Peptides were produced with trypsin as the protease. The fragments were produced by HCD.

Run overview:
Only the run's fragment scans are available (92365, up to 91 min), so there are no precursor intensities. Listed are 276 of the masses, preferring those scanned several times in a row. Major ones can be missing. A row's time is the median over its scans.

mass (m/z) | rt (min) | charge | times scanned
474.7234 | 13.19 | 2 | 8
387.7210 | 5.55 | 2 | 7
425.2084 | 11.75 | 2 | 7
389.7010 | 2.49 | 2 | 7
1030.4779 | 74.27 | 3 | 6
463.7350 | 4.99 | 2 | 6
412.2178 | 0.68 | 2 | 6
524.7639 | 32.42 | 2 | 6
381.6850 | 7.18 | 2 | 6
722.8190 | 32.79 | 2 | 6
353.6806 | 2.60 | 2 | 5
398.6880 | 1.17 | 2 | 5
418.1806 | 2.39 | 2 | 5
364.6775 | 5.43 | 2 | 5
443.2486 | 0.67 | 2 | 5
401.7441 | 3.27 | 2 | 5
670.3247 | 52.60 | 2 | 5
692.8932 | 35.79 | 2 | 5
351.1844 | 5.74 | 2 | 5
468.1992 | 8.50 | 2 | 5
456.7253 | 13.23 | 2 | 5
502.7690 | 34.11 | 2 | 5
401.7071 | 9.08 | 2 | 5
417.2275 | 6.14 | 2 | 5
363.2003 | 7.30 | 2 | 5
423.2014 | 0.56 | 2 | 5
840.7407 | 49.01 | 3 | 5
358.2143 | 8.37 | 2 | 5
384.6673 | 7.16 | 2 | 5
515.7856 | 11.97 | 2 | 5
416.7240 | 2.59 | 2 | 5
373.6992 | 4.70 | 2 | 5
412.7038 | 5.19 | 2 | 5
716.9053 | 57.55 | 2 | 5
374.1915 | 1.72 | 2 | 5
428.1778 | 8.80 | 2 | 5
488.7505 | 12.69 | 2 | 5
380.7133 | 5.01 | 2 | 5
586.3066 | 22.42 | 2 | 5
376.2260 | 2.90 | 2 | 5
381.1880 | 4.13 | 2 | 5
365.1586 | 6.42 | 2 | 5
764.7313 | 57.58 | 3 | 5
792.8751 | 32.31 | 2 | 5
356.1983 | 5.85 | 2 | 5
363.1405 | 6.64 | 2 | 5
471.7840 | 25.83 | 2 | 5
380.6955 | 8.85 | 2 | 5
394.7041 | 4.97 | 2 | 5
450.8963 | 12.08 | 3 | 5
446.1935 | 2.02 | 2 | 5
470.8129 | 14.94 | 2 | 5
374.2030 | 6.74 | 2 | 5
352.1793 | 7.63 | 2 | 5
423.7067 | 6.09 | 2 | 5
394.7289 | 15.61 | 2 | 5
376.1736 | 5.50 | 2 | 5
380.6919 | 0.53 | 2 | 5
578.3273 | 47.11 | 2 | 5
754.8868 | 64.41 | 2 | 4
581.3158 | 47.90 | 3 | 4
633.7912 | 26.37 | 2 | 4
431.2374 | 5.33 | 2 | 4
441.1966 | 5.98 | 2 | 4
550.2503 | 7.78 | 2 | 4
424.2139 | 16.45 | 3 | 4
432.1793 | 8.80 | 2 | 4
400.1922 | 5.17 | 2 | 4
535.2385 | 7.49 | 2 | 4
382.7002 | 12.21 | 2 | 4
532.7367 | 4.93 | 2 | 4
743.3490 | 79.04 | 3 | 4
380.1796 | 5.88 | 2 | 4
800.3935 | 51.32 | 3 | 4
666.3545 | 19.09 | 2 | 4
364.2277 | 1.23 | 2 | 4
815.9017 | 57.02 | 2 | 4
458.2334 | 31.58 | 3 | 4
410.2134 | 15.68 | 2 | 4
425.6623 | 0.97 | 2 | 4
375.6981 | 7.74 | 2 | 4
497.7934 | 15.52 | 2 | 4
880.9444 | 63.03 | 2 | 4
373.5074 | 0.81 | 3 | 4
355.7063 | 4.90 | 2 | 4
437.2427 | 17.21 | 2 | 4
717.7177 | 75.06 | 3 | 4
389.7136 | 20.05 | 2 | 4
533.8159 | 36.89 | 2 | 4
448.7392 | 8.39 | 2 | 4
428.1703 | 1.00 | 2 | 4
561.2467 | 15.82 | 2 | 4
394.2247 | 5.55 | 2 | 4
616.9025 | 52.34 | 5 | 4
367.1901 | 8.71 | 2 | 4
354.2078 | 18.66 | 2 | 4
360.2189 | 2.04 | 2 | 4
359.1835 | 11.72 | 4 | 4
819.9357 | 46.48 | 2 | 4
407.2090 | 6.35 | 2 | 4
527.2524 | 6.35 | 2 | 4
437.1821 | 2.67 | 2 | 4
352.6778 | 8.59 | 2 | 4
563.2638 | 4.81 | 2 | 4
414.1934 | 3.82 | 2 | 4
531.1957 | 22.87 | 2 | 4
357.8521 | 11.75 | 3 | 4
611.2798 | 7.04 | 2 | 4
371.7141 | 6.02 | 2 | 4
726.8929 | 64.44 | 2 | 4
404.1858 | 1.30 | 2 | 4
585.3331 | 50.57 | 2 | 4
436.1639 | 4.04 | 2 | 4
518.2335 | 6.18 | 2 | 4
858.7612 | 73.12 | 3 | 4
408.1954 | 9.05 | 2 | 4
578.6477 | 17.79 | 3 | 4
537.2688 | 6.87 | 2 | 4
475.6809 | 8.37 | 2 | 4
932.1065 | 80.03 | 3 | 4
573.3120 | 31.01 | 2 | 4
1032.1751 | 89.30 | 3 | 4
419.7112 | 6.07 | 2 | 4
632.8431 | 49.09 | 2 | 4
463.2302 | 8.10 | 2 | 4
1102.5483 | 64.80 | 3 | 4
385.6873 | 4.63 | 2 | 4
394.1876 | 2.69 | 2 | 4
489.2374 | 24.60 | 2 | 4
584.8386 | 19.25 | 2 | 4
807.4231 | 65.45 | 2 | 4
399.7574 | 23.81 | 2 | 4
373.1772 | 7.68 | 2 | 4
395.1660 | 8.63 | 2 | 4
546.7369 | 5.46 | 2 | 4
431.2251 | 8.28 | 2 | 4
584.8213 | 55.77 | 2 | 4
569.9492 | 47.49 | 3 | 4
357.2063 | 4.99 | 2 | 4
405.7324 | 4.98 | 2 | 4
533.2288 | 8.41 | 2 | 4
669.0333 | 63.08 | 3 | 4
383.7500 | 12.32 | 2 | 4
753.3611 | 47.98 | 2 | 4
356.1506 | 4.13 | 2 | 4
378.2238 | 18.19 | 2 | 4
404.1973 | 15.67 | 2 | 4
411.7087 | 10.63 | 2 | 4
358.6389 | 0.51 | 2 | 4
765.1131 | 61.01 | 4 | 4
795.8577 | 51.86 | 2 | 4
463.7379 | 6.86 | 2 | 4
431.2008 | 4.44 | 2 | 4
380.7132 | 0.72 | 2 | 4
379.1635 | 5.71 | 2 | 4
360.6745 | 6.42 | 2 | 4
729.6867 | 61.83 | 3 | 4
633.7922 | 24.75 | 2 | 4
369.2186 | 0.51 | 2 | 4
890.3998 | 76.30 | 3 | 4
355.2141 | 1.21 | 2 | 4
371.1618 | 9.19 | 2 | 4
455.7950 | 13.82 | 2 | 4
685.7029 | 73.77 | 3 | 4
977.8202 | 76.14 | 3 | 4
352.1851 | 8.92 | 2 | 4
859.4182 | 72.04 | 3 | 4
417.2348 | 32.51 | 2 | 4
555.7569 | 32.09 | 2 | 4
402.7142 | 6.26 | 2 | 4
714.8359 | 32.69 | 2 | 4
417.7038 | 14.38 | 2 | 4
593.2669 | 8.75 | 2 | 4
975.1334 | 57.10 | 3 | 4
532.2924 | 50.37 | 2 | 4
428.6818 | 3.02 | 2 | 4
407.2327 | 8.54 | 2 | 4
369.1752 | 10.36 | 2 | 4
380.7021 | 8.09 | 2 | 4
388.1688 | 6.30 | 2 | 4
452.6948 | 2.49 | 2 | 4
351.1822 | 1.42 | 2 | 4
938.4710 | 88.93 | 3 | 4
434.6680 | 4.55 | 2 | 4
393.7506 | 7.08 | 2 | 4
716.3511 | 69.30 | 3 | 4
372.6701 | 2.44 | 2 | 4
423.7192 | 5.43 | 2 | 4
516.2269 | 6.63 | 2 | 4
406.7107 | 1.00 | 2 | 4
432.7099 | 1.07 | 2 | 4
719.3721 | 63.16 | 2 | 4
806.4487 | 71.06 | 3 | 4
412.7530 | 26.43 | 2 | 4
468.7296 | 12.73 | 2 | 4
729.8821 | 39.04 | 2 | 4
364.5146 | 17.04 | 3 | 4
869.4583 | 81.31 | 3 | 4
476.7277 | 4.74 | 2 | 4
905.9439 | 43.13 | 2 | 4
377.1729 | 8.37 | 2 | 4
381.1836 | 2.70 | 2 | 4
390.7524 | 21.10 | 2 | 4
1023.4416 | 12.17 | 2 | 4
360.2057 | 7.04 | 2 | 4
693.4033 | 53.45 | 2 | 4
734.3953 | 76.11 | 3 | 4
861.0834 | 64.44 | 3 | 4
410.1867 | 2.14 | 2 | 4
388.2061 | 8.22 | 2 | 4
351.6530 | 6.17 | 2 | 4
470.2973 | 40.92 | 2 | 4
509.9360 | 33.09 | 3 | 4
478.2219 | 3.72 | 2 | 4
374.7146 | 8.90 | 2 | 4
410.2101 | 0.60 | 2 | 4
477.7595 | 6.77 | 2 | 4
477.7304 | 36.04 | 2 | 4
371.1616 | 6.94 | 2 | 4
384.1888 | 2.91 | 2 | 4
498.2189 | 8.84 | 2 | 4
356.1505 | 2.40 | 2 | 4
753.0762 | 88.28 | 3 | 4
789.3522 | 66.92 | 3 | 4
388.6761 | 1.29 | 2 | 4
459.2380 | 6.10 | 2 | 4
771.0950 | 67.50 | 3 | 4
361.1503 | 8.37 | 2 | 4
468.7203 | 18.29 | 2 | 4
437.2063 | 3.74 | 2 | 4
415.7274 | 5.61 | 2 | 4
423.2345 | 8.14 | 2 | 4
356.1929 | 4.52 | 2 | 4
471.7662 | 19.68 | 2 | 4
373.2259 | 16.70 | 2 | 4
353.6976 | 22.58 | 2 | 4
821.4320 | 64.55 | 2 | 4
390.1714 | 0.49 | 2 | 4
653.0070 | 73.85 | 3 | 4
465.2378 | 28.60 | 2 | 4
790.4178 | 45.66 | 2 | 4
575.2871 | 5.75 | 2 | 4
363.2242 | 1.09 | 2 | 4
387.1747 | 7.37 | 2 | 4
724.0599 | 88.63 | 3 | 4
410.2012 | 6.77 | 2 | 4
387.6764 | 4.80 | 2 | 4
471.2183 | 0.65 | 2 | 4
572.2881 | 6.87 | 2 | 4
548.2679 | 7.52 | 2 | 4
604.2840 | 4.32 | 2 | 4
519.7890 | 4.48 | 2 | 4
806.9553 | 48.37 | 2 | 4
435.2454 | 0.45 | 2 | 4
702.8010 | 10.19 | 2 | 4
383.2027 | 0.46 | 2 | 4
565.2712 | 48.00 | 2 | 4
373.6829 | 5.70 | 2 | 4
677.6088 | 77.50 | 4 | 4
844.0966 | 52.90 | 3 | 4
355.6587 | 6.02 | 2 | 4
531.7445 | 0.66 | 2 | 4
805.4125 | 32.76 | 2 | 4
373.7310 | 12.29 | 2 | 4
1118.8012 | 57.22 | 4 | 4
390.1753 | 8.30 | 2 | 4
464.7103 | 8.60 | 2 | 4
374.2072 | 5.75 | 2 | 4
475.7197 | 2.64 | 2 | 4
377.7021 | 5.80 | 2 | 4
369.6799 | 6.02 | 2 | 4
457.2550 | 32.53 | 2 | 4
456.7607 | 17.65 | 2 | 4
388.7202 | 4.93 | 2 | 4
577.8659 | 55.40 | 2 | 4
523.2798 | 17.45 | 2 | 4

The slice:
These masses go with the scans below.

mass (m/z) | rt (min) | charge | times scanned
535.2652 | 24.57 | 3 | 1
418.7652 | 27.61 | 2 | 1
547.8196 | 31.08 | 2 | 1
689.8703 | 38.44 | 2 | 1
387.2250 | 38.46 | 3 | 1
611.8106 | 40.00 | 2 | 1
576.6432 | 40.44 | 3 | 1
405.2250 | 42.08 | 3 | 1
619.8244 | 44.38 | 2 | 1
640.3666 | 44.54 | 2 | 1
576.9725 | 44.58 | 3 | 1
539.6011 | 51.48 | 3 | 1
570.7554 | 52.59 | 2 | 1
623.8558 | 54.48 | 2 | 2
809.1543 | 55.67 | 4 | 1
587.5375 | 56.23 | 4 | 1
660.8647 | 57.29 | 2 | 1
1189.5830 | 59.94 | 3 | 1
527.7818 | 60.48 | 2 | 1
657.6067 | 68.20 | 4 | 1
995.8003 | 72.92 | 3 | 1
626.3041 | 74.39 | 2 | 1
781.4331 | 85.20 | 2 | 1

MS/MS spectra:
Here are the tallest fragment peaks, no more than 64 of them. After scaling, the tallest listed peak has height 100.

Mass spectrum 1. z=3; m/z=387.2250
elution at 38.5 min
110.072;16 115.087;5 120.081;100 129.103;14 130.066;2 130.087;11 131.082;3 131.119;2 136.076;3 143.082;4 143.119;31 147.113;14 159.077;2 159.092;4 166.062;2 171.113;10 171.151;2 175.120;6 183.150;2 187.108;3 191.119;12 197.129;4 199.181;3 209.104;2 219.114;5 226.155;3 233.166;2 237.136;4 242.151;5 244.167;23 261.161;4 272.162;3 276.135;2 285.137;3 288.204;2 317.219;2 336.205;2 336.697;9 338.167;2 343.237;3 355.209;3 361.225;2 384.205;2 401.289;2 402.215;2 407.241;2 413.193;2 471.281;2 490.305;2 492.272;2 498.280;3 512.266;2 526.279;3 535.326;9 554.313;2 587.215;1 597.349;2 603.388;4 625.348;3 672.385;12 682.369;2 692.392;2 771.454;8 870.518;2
First choice: FAAVVHFAGLK
ID confidence: high, 99%
What each peak is: imm(F) 120.081 | int(AV-CO) 143.119 | imm(H) 110.072 | y1-H2O 129.103 | y1 147.113 | a2 191.119 | y6 672.385 | y1-NH3 130.087 | int(AV) 171.113 | y5 535.326 | y6 2+ 336.697 | y7 771.454 | int(AAV) 242.151 | b2 219.114 | int(AA-CO) 115.087 | int(AA) 143.082 | int(VH) 237.136 | int(HF) 285.137 | b10-H2O 2+ 498.280 | b6 625.348 | y9 2+ 471.281 | y3 317.219 | int(FAG) 276.135 | int(HFAG) 413.193 | int(VVH) 336.205 | a6 597.349 | int(AVVH) 407.241 | y8 870.518 | int(VHF) 384.205

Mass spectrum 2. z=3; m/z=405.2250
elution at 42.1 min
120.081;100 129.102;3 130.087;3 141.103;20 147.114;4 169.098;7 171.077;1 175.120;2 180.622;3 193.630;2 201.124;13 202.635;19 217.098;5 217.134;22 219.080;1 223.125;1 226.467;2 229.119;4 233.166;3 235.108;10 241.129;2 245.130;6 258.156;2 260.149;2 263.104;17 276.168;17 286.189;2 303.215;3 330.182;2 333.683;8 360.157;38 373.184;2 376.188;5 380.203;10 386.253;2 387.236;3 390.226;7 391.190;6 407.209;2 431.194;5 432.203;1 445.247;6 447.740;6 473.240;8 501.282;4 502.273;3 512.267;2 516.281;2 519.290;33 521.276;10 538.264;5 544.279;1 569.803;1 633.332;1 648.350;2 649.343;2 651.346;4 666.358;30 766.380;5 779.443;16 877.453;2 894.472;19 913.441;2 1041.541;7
First choice: FISSLTNLYR
ID confidence: very low, 35%
What each peak is: imm(F) 120.081 | y5 666.358 | y6 779.443 | y5 2+ 333.683 | y6 2+ 390.226 | a2 233.166 | y5-H2O 648.350 | y1 175.120 | b3-H2O 330.182

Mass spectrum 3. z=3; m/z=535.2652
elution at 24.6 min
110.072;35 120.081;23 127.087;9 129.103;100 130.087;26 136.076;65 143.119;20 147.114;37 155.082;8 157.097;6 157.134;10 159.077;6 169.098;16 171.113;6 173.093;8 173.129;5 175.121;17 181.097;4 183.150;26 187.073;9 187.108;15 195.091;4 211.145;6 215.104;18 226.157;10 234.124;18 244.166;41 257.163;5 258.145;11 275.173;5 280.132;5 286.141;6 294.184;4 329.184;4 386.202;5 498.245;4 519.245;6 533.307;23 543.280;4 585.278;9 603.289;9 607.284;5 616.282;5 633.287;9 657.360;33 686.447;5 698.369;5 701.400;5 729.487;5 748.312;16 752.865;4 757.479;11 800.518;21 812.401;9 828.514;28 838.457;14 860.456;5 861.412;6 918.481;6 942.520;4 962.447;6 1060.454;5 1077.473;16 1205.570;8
First choice: VDAIKDTLDNDEQK
ID confidence: high, 99%
What each peak is: y1-H2O 129.103 | y1 147.114 | y1-NH3 130.087 | b2 215.104 | y9 1077.473 | y6 748.312 | a2 187.108 | a3 258.145 | y10 2+ 603.289 | y5 633.287 | y10 1205.570 | b3 286.141 | y8 962.447 | y4 519.245 | y3-H2O 386.202 | y2-H2O 257.163 | y2 275.173 | y9-NH3 1060.454 | b10 2+ 543.280 | y13 2+ 752.865

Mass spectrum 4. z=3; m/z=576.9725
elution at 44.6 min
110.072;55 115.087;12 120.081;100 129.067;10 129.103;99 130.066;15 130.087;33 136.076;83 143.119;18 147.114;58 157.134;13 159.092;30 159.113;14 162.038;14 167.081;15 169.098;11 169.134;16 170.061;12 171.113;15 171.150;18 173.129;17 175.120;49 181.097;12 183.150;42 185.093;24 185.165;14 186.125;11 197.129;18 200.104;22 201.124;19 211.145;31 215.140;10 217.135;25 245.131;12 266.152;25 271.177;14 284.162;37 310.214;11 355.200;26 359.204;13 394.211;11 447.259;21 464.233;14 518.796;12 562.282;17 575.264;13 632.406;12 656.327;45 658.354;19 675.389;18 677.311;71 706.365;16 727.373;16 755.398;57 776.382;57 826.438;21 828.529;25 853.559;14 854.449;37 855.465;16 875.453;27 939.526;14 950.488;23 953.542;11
First choice: KDSPLDVVVVN(+0.98)DSGGVK
ID confidence: high, 99%
What each peak is: y1-H2O 129.103 | y7 677.311 | y1 147.114 | b7 755.398 | y8 776.382 | b6 656.327 | y1-NH3 130.087 | y9 875.453 | y5 447.259 | y6 562.282 | b9 953.542

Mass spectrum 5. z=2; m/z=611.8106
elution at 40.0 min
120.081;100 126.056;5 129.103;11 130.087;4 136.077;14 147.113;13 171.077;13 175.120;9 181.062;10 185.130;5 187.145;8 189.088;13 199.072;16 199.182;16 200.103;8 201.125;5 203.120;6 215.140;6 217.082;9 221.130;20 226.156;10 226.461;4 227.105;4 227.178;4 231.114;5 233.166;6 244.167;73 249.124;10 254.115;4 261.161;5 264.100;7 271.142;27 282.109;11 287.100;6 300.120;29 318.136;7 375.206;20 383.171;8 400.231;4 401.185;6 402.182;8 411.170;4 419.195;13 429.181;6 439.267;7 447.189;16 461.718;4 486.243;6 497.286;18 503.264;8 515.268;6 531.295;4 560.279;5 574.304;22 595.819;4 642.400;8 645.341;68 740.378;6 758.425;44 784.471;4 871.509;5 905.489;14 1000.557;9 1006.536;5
First choice: ESTFLAAQMPK
ID confidence: high, 99%
What each peak is: imm(F) 120.081 | y2 244.167 | y6 645.341 | y7 758.425 | b3-H2O 300.120 | int(AAQ) 271.142 | y5 574.304 | int(TF-CO) 221.130 | y3 375.206 | b2-H2O 199.072 | b4-H2O 447.189 | y8 905.489 | y1 147.113 | a2 189.088 | y1-H2O 129.103 | int(TF) 249.124 | y2-H2O 226.156 | b2 217.082 | int(AQ) 200.103 | y4 503.264 | int(AAQM) 402.182 | b3 318.136 | y4-NH3 486.243 | int(FL-CO) 233.166 | int(FL) 261.161 | int(LA) 185.130 | y9 1006.536 | int(TF-H2O) 231.114 | b5-H2O 560.279 | y1-NH3 130.087

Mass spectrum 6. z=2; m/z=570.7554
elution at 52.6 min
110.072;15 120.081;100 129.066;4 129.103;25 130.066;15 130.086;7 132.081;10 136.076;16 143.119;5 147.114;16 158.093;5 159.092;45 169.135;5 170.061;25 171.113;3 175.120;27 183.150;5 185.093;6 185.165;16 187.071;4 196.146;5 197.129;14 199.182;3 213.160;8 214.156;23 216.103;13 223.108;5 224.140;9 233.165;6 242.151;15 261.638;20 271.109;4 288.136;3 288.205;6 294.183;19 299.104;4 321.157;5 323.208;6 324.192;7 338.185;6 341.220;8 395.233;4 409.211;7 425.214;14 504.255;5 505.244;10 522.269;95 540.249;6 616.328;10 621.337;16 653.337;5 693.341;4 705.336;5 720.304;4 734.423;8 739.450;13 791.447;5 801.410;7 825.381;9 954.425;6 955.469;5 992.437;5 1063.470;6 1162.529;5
First choice: WEGDIMDFK
ID confidence: high, 99%
What each peak is: imm(F) 120.081 | imm(W) 159.092 | y1-H2O 129.103 | y2 294.183 | y1 147.114 | y7 825.381 | y1-NH3 130.086 | y3 409.211 | y8 954.425 | y4 540.249 | y5 653.337 | a2 288.136

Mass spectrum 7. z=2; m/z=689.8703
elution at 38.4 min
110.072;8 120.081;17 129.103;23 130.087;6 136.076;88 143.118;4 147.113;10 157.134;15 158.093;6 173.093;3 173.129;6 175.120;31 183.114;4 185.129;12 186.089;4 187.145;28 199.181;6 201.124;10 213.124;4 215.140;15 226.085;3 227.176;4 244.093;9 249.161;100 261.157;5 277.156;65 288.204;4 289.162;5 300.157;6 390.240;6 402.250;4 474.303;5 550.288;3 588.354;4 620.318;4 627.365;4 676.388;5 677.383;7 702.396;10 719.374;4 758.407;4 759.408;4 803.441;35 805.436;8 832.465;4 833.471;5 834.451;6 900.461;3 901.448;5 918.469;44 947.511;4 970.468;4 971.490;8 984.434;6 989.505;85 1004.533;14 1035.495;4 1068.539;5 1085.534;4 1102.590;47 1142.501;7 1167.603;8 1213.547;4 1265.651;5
First choice: LYIADTNNSVIR
ID confidence: high, 99%
What each peak is: a2 249.161 | imm(Y) 136.076 | y9 989.505 | b2 277.156 | y10 1102.590 | y8 918.469 | y7 803.441 | y1 175.120 | int(IA-CO) 157.134 | int(IA) 185.129 | y6 702.396 | y9-H2O 971.490 | int(IAD) 300.157 | b3 390.240 | y1-NH3 158.093 | y8-NH3 901.448 | y4 474.303 | y11 1265.651 | y2 288.204 | y5 588.354 | y8-H2O 900.461

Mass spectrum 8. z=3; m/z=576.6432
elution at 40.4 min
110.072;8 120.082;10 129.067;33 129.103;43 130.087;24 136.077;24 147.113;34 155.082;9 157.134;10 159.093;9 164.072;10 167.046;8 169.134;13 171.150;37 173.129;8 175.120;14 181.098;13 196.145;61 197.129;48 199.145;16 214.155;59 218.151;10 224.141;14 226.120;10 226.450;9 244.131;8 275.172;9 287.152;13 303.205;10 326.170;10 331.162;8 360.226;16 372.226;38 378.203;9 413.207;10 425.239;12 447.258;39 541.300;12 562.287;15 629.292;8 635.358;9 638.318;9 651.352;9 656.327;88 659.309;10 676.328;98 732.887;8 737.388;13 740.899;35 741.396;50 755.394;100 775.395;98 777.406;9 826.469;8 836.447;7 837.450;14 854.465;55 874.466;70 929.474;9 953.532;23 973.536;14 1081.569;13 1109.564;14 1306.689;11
Relative to scan 4, the neutral mass is about 0.99 Da lighter. The peaks in common include that scan's b6, b7, b9, y1, y5 and y6. Moved by the same mass: scan 4's y7 to 676.328, y8 to 775.395, y9 to 874.466.
First choice: KDSPLDVVVVNDSGGVK
ID confidence: high, 99%
What each peak is: b7 755.394 | y8 775.395 | y7 676.328 | b6 656.327 | y9 874.466 | b8 854.465 | y1-H2O 129.103 | y5 447.258 | int(VV-CO) 171.150 | y1 147.113 | y1-NH3 130.087 | b9 953.532 | int(VV) 199.145 | y4 360.226 | y6 562.287 | y10 973.536 | b7-H2O 737.388 | b5 541.300 | int(PLDV) 425.239 | b2-H2O 226.120 | y3 303.205 | int(PLD) 326.170 | int(DSPL) 413.207 | b7 2+ 378.203 | b6-H2O 638.318 | b3 331.162 | b2 244.131 | a8 826.469 | b8-H2O 836.447

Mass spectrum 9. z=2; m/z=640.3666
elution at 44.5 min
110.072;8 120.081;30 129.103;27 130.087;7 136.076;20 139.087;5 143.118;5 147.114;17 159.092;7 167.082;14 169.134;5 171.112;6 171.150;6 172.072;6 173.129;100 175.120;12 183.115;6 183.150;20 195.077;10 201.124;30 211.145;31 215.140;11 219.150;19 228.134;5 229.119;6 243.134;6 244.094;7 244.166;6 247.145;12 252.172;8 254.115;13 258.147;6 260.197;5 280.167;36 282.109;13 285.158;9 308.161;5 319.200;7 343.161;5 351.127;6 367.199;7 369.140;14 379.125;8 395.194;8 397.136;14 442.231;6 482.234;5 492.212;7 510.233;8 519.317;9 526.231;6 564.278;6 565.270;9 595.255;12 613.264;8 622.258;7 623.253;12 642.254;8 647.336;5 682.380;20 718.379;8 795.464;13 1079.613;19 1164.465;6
First choice: TVGNLIYTVATK
ID confidence: high, 99%
What each peak is: a2 173.129 | b2 201.124 | y1-H2O 129.103 | imm(Y) 136.076 | y6 682.380 | y10 1079.613 | y1 147.114 | y7 795.464 | int(GNL) 285.158 | y5 519.317 | y1-NH3 130.087 | y3 319.200 | b2-H2O 183.115 | b3 258.147

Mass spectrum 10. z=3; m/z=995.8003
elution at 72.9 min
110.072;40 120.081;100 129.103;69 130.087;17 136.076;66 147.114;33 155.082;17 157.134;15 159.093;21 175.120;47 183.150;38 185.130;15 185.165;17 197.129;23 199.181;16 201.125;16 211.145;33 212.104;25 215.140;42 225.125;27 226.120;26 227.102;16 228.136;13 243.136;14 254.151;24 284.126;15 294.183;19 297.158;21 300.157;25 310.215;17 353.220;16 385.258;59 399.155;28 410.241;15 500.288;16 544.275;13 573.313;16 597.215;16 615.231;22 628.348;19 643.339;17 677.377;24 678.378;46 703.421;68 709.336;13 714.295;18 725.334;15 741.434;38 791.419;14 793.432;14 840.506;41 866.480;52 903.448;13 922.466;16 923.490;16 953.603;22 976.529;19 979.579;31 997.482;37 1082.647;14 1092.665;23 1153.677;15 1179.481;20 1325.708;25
First choice: no peptide assigned

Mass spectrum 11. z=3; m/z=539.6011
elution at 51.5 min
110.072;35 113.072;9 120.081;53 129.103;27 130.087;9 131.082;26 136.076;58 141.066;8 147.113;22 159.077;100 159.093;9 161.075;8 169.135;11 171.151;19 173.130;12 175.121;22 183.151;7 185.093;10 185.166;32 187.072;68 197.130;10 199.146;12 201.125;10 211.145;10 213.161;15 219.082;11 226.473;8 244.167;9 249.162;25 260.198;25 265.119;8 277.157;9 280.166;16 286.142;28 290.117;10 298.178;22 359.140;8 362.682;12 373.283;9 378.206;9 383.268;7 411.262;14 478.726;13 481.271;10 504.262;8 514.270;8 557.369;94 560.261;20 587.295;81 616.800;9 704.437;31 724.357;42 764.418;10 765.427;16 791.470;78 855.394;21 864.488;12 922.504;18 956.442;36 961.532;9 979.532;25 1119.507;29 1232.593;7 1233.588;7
First choice: DAVVLYTMHPWER
ID confidence: high, 98%
What each peak is: a2 159.077 | y4 587.295 | b2 187.072 | imm(Y) 136.076 | y5 724.357 | y7 956.442 | imm(H) 110.072 | int(VL-CO) 185.166 | y8 1119.507 | b3 286.142 | int(LY-CO) 249.162 | y1 175.121 | y6 855.394 | y8 2+ 560.261 | int(VV-CO) 171.151 | int(VL) 213.161 | y7 2+ 478.726 | int(VV) 199.146 | y5 2+ 362.682 | int(LYT) 378.206 | int(LY) 277.157 | imm(W) 159.093 | y9 2+ 616.800 | int(YT) 265.119 | y9 isotope 1233.588 | int(AVVL) 383.268 | y9 1232.593

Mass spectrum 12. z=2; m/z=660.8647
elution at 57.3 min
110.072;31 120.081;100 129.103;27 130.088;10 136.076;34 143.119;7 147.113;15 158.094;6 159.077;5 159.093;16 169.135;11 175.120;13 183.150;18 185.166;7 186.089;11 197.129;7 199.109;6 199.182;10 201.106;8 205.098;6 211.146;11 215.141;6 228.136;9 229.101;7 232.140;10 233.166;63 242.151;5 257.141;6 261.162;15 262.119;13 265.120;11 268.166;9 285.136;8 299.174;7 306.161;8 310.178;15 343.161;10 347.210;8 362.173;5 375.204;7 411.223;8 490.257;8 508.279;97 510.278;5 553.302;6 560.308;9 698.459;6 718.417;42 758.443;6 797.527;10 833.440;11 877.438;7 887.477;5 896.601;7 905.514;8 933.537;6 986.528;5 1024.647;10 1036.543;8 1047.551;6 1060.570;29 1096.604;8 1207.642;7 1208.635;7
First choice: IFGGLDPIPTYK
ID confidence: high, 99%
What each peak is: imm(F) 120.081 | y4 508.279 | a2 233.166 | y6 718.417 | imm(Y) 136.076 | y10 1060.570 | y1-H2O 129.103 | int(PI-CO) 183.150 | y2 310.178 | y1 147.113 | b2 261.162 | int(FGG) 262.119 | int(TY) 265.120 | y7 833.440 | int(PI) 211.146 | y1-NH3 130.088 | int(GGLD) 343.161 | int(GGL) 228.136 | a4 347.210 | y3 411.223 | y11 1207.642 | b4 375.204 | int(FG) 205.098 | int(PT) 199.109 | y9-NH3 986.528 | int(PTY) 362.173

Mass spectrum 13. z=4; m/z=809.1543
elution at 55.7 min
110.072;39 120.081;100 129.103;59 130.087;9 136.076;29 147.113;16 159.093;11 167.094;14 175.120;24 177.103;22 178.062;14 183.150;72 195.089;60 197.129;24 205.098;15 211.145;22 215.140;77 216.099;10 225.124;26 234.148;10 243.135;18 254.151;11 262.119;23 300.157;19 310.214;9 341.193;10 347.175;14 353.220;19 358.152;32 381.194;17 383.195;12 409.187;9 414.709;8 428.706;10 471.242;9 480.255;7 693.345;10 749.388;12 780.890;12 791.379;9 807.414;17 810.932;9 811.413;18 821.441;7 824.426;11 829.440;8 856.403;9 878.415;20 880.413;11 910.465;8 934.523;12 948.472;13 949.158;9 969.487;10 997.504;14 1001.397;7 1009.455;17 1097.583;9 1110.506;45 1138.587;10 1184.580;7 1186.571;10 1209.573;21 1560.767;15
First choice: EIFDEDDLDKLEDRPPVITIMGHVDHGK
ID confidence: low, 60%
What each peak is: imm(F) 120.081 | a2 215.140 | y1-H2O 129.103 | imm(H) 110.072 | b2-H2O 225.124 | b2 243.135 | y1 147.113 | y8 880.413 | y3 341.193 | int(PVI) 310.214 | y1-NH3 130.087 | y24 3+ 910.465
Likely also present: GFGFVTMSTVEEADK (2+), giving b2 205.098 | b3 262.119 | b4 409.187 | y7 791.379 | y8 878.415 | y9 1009.455 | y10 1110.506 | y11 1209.573

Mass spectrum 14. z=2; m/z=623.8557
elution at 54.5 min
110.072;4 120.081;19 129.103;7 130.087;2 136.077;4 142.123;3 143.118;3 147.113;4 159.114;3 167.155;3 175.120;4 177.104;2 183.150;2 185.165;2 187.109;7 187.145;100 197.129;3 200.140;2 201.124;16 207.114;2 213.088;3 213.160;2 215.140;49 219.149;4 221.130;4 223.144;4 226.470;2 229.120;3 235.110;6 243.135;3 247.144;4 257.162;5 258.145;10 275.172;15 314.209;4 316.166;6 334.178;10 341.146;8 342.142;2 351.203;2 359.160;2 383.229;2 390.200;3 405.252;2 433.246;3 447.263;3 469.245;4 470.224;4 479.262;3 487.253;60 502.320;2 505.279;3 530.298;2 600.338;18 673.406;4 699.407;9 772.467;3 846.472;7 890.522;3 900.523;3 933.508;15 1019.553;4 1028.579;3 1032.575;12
First choice: TIVSFVLPDQK
ID confidence: high, 99%
What each peak is: a2 187.145 | y4 487.253 | b2 215.140 | imm(F) 120.081 | y5 600.338 | y8 933.508 | y2 275.172 | y9 1032.575 | int(VSF) 334.178 | y2-NH3 258.145 | y6 699.407 | int(PDQ) 341.146 | y7 846.472 | int(VS) 187.109 | y1-H2O 129.103 | int(SF) 235.110 | int(VSF-H2O) 316.166 | y2-H2O 257.162 | y1 147.113 | int(FV-CO) 219.149 | y4-NH3 470.224 | y4-H2O 469.245 | int(FV) 247.144 | b3 314.209 | y3 390.200 | int(VSFV) 433.246 | int(IVSF) 447.263 | int(VS-CO) 159.114 | int(PD) 213.088 | b2-H2O 197.129 | b4-H2O 383.229 | int(SF-CO) 207.114 | y1-NH3 130.087 | int(IV) 213.160 | b5-H2O 530.298 | int(IV-CO) 185.165

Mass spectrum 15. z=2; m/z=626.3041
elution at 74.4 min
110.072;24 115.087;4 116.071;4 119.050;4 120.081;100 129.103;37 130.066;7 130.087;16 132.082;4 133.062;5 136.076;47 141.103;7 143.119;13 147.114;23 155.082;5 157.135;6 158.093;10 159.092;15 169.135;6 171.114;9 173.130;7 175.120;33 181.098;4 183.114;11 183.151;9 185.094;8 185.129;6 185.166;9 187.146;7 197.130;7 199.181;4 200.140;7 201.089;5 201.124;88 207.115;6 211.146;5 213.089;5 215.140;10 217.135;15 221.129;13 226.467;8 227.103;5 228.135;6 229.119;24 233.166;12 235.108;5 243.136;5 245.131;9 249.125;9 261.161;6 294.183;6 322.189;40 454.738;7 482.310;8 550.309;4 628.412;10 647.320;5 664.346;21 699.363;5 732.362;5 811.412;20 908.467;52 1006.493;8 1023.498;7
First choice: DLDPFNLDFR
ID confidence: high, 99%
What each peak is: imm(F) 120.081 | a2 201.124 | y7 908.467 | y2 322.189 | y1 175.120 | b2 229.119 | y5 664.346 | y6 811.412 | int(PF-CO) 217.135 | y1-NH3 158.093 | int(PF) 245.131 | int(DP-CO) 185.094 | int(NL-CO) 200.140 | y8 1023.498 | y7 2+ 454.738 | int(NL) 228.135 | int(DP) 213.089 | y5-NH3 647.320

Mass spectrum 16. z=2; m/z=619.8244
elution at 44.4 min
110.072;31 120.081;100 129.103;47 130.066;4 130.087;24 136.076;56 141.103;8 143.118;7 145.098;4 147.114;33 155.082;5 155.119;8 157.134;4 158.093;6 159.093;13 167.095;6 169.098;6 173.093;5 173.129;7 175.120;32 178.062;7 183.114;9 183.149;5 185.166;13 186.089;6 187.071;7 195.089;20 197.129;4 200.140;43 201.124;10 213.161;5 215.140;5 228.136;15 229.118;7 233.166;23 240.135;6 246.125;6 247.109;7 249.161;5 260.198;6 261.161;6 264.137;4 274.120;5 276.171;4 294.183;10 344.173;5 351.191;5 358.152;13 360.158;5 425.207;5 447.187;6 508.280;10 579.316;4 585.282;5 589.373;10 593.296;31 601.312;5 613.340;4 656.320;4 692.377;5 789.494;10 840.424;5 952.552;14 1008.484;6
First choice: EGLVNFAPTYK
ID confidence: low, 40%
Alternative assignments: EGVINFAPTYK, very low, 35%
Another sequence also explains some of the peaks.
What each peak is (first sequence): imm(F) 120.081 | imm(Y) 136.076 | y1-H2O 129.103 | y1 147.114 | y1-NH3 130.087 | y4 508.280 | b2 187.071 | y7 840.424 | y5 579.316

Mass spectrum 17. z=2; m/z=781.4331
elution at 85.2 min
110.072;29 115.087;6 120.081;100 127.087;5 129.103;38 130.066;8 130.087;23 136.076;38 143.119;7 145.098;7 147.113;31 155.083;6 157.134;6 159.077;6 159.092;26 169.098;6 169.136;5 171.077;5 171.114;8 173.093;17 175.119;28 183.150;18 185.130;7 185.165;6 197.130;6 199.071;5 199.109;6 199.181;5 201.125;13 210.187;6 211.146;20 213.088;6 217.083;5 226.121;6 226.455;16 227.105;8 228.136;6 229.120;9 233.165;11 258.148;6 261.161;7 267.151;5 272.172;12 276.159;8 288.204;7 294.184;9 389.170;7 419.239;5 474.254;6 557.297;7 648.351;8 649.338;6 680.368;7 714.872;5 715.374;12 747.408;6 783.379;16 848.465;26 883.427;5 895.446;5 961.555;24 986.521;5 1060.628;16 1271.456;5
First choice: TATDLVLTVTQMLR
ID confidence: high, 99%
What each peak is: y1 175.119 | y7 848.465 | y8 961.555 | b2 173.093 | y9 1060.628 | y5 648.351 | a2 145.098 | y2 288.204 | b4 389.170 | y6 747.408 | b2-H2O 155.083 | y3 419.239

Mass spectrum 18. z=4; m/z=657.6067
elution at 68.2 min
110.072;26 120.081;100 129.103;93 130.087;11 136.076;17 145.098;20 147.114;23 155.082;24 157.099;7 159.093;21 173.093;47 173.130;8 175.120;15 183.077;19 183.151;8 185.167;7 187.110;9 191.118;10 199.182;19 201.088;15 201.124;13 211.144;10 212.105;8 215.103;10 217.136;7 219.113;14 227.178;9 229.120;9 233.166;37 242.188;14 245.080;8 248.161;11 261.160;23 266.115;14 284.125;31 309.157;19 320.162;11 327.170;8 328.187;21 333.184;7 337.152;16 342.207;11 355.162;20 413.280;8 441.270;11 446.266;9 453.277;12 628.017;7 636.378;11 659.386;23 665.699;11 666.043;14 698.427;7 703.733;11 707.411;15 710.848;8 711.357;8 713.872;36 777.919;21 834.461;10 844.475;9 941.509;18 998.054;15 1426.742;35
First choice: EATAFLLDVLKPNLEEHAFLQTK
ID confidence: high, 99%
What each peak is: imm(F) 120.081 | y1-H2O 129.103 | a2 173.093 | int(FL-CO) 233.166 | y12 2+ 713.872 | y12 1426.742 | b3-H2O 284.125 | imm(H) 110.072 | y1 147.114 | int(FL) 261.160 | y13 2+ 777.919 | int(LDV) 328.187 | b4-H2O 355.162 | b2-H2O 183.077 | int(LL-CO) 199.182 | y16 2+ 941.509 | b2 201.088 | y17 2+ 998.054 | y6 707.411 | int(LK) 242.188 | int(AF) 219.113 | int(LD-CO) 201.124 | y5 636.378 | int(TAF) 320.162 | int(LLDV) 441.270 | int(LLD) 342.207 | y17 3+ 665.699 | y1-NH3 130.087 | y2 248.161 | y14 2+ 834.461 | int(DV) 215.103 | int(AF-CO) 191.118 | y7 844.475 | int(DV-CO) 187.110 | int(LL) 227.178 | int(LD) 229.120 | int(PN) 212.105 | y16 3+ 628.017

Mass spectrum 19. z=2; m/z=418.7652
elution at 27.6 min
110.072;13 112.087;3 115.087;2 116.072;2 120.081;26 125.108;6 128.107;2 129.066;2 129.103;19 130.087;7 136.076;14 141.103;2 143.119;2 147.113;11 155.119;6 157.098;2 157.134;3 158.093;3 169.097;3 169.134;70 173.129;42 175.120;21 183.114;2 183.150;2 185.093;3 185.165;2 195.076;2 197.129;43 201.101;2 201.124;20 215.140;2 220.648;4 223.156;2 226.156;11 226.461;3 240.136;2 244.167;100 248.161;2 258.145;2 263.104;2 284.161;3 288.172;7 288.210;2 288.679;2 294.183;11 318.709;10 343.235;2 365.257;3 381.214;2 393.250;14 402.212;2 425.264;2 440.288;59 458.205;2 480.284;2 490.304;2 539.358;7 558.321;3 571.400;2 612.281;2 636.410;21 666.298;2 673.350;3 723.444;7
First choice: LSPVPVPK
ID confidence: high, 99%
What each peak is: y2 244.167 | int(PV-CO) 169.134 | y4 440.288 | int(PV) 197.129 | a2 173.129 | y6 636.410 | b2 201.124 | y1-H2O 129.103 | int(PVPV) 393.250 | y1 147.113 | y2-H2O 226.156 | int(PVP) 294.183 | y6 2+ 318.709 | y5 539.358 | y1-NH3 130.087 | y7 723.444 | y4 2+ 220.648 | int(SP) 185.093 | int(SPV) 284.161 | y3 343.235 | int(SP-CO) 157.098 | b2-H2O 183.114 | int(SPVP) 381.214 | int(PVPVP) 490.304

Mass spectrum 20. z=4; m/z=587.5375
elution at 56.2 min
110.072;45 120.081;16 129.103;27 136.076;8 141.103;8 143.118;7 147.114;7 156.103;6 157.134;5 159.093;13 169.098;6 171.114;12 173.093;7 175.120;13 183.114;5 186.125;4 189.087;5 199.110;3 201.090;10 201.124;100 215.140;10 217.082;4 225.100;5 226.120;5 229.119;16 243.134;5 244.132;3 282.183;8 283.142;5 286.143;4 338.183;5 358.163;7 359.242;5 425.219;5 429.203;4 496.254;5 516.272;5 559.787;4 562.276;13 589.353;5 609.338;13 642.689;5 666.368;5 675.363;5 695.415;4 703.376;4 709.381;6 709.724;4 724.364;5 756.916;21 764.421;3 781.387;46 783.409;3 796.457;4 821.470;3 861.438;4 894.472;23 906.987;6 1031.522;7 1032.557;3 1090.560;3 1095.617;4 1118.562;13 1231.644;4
First choice: PTSETIVNHMFTQWIHSYR
ID confidence: high, 98%
What each peak is: imm(H) 110.072 | imm(F) 120.081 | imm(W) 159.093 | y4 562.276 | y1 175.120 | a2 171.114 | imm(Y) 136.076 | y16 2+ 1031.522 | y5 675.363 | y2 338.183 | y3 425.219 | y6 861.438 | b3 286.143 | b2 199.110 | y8 1090.560

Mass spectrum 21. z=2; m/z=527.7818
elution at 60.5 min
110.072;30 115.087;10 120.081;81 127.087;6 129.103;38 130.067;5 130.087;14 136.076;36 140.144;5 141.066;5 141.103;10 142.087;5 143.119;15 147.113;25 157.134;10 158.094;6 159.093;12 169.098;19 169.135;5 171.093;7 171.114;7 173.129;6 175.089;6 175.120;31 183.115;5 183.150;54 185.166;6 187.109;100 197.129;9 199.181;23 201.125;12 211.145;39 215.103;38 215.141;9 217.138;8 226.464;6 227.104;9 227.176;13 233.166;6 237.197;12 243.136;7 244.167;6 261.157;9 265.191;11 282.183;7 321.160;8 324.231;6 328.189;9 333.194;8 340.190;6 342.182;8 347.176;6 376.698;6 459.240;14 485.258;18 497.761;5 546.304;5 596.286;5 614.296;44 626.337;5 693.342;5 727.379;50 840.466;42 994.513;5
First choice: DVLLEFYR
ID confidence: high, 99%
What each peak is: a2 187.109 | imm(F) 120.081 | y5 727.379 | y4 614.296 | y6 840.466 | b2 215.103 | imm(Y) 136.076 | y1 175.120 | int(LL-CO) 199.181 | y3 485.258 | int(LL) 227.176 | b3 328.189 | int(LE-CO) 215.141 | y2-NH3 321.160 | int(LE) 243.136 | y1-NH3 158.094 | y4-H2O 596.286

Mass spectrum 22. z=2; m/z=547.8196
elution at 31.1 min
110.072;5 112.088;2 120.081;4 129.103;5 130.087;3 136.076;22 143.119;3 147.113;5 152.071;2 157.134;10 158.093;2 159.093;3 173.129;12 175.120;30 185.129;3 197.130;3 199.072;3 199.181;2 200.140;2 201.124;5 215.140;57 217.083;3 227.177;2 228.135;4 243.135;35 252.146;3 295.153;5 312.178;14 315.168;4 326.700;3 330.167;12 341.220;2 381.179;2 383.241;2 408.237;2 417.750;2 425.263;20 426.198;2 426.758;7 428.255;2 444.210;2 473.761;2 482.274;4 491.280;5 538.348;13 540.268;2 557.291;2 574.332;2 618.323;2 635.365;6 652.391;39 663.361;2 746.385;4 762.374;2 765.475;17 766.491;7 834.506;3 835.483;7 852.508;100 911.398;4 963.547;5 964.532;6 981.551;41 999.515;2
First choice: IESLNLLHR
ID confidence: high, 99%
What each peak is: y7 852.508 | a2 215.140 | y8 981.551 | y5 652.391 | b2 243.135 | y1 175.120 | y3 425.263 | y6 765.475 | y2 312.178 | y4 538.348 | b3 330.167 | int(SL-CO) 173.129 | y7-NH3 835.483 | y7 2+ 426.758 | y8-NH3 964.532 | y5-NH3 635.365 | y2-NH3 295.153 | imm(H) 110.072 | y8-H2O 963.547 | y8 2+ 491.280 | int(SL) 201.124 | y8-H2O 2+ 482.274 | int(LN) 228.135 | int(SLN) 315.168 | int(ES) 217.083 | int(ES-H2O) 199.072 | y5 2+ 326.700 | int(LL-CO) 199.181 | y6 2+ 383.241 | y3-NH3 408.237 | imm(R-NH3) 112.088 | int(LN-CO) 200.140 | b5-NH3 540.268 | int(LNL) 341.220 | y1-NH3 158.093 | y7-H2O 2+ 417.750 | b5 557.291 | int(ESLN) 444.210 | int(LL) 227.177

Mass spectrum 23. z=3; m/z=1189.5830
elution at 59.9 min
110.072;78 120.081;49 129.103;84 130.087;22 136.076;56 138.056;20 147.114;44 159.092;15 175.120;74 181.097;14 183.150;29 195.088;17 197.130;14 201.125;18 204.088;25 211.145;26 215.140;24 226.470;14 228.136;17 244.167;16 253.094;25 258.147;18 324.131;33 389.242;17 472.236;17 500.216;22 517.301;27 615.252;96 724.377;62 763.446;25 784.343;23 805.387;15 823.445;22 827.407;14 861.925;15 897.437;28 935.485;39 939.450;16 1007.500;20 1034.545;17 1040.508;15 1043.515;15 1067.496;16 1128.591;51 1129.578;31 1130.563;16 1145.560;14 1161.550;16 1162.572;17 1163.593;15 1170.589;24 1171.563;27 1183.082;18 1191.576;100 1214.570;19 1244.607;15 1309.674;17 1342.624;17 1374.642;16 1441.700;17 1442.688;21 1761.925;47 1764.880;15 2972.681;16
First choice: DISTTHELPYDHSILLEN(+0.98)LMDPAHVPISHDR
ID confidence: low, 55%
Alternative assignments: DISTTHELPYDHSILLENLMDPAHVPISHDR with an M+1 precursor, very low, 35%
The 1 Da shift has two readings: isotope or deamidation.
What each peak is (first sequence): imm(H) 110.072 | y1 175.120 | y6 724.377 | imm(Y) 136.076 | y10 1128.591 | b8 897.437 | b7 784.343 | y7 823.445 | a2 201.125 | b20 2+ 1162.572 | y8-NH3 2+ 472.236 | y12 1374.642 | b18 2+ 1040.508 | b15 2+ 861.925 | b14 2+ 805.387

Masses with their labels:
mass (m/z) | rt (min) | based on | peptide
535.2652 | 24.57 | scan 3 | VDAIKDTLDNDEQK
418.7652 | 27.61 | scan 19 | LSPVPVPK
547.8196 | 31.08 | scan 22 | IESLNLLHR
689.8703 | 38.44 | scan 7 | LYIADTNNSVIR
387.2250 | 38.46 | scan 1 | FAAVVHFAGLK
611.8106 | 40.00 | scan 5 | ESTFLAAQMPK
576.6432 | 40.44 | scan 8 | KDSPLDVVVVNDSGGVK
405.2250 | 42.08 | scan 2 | FISSLTNLYR (only a guess)
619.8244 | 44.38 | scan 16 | EGLVNFAPTYK (only a guess)
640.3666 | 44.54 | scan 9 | TVGNLIYTVATK
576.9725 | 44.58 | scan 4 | KDSPLDVVVVN(+0.98)DSGGVK
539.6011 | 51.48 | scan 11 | DAVVLYTMHPWER
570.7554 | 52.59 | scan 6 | WEGDIMDFK
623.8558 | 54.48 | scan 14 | TIVSFVLPDQK
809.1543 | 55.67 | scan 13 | EIFDEDDLDKLEDRPPVITIMGHVDHGK (uncertain)
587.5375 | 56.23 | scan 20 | PTSETIVNHMFTQWIHSYR
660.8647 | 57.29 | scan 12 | IFGGLDPIPTYK
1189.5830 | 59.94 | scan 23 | DISTTHELPYDHSILLEN(+0.98)LMDPAHVPISHDR (uncertain)
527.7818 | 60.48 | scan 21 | DVLLEFYR
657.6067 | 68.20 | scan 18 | EATAFLLDVLKPNLEEHAFLQTK
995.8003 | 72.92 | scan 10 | unassigned
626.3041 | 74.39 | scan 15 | DLDPFNLDFR
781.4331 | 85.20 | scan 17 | TATDLVLTVTQMLR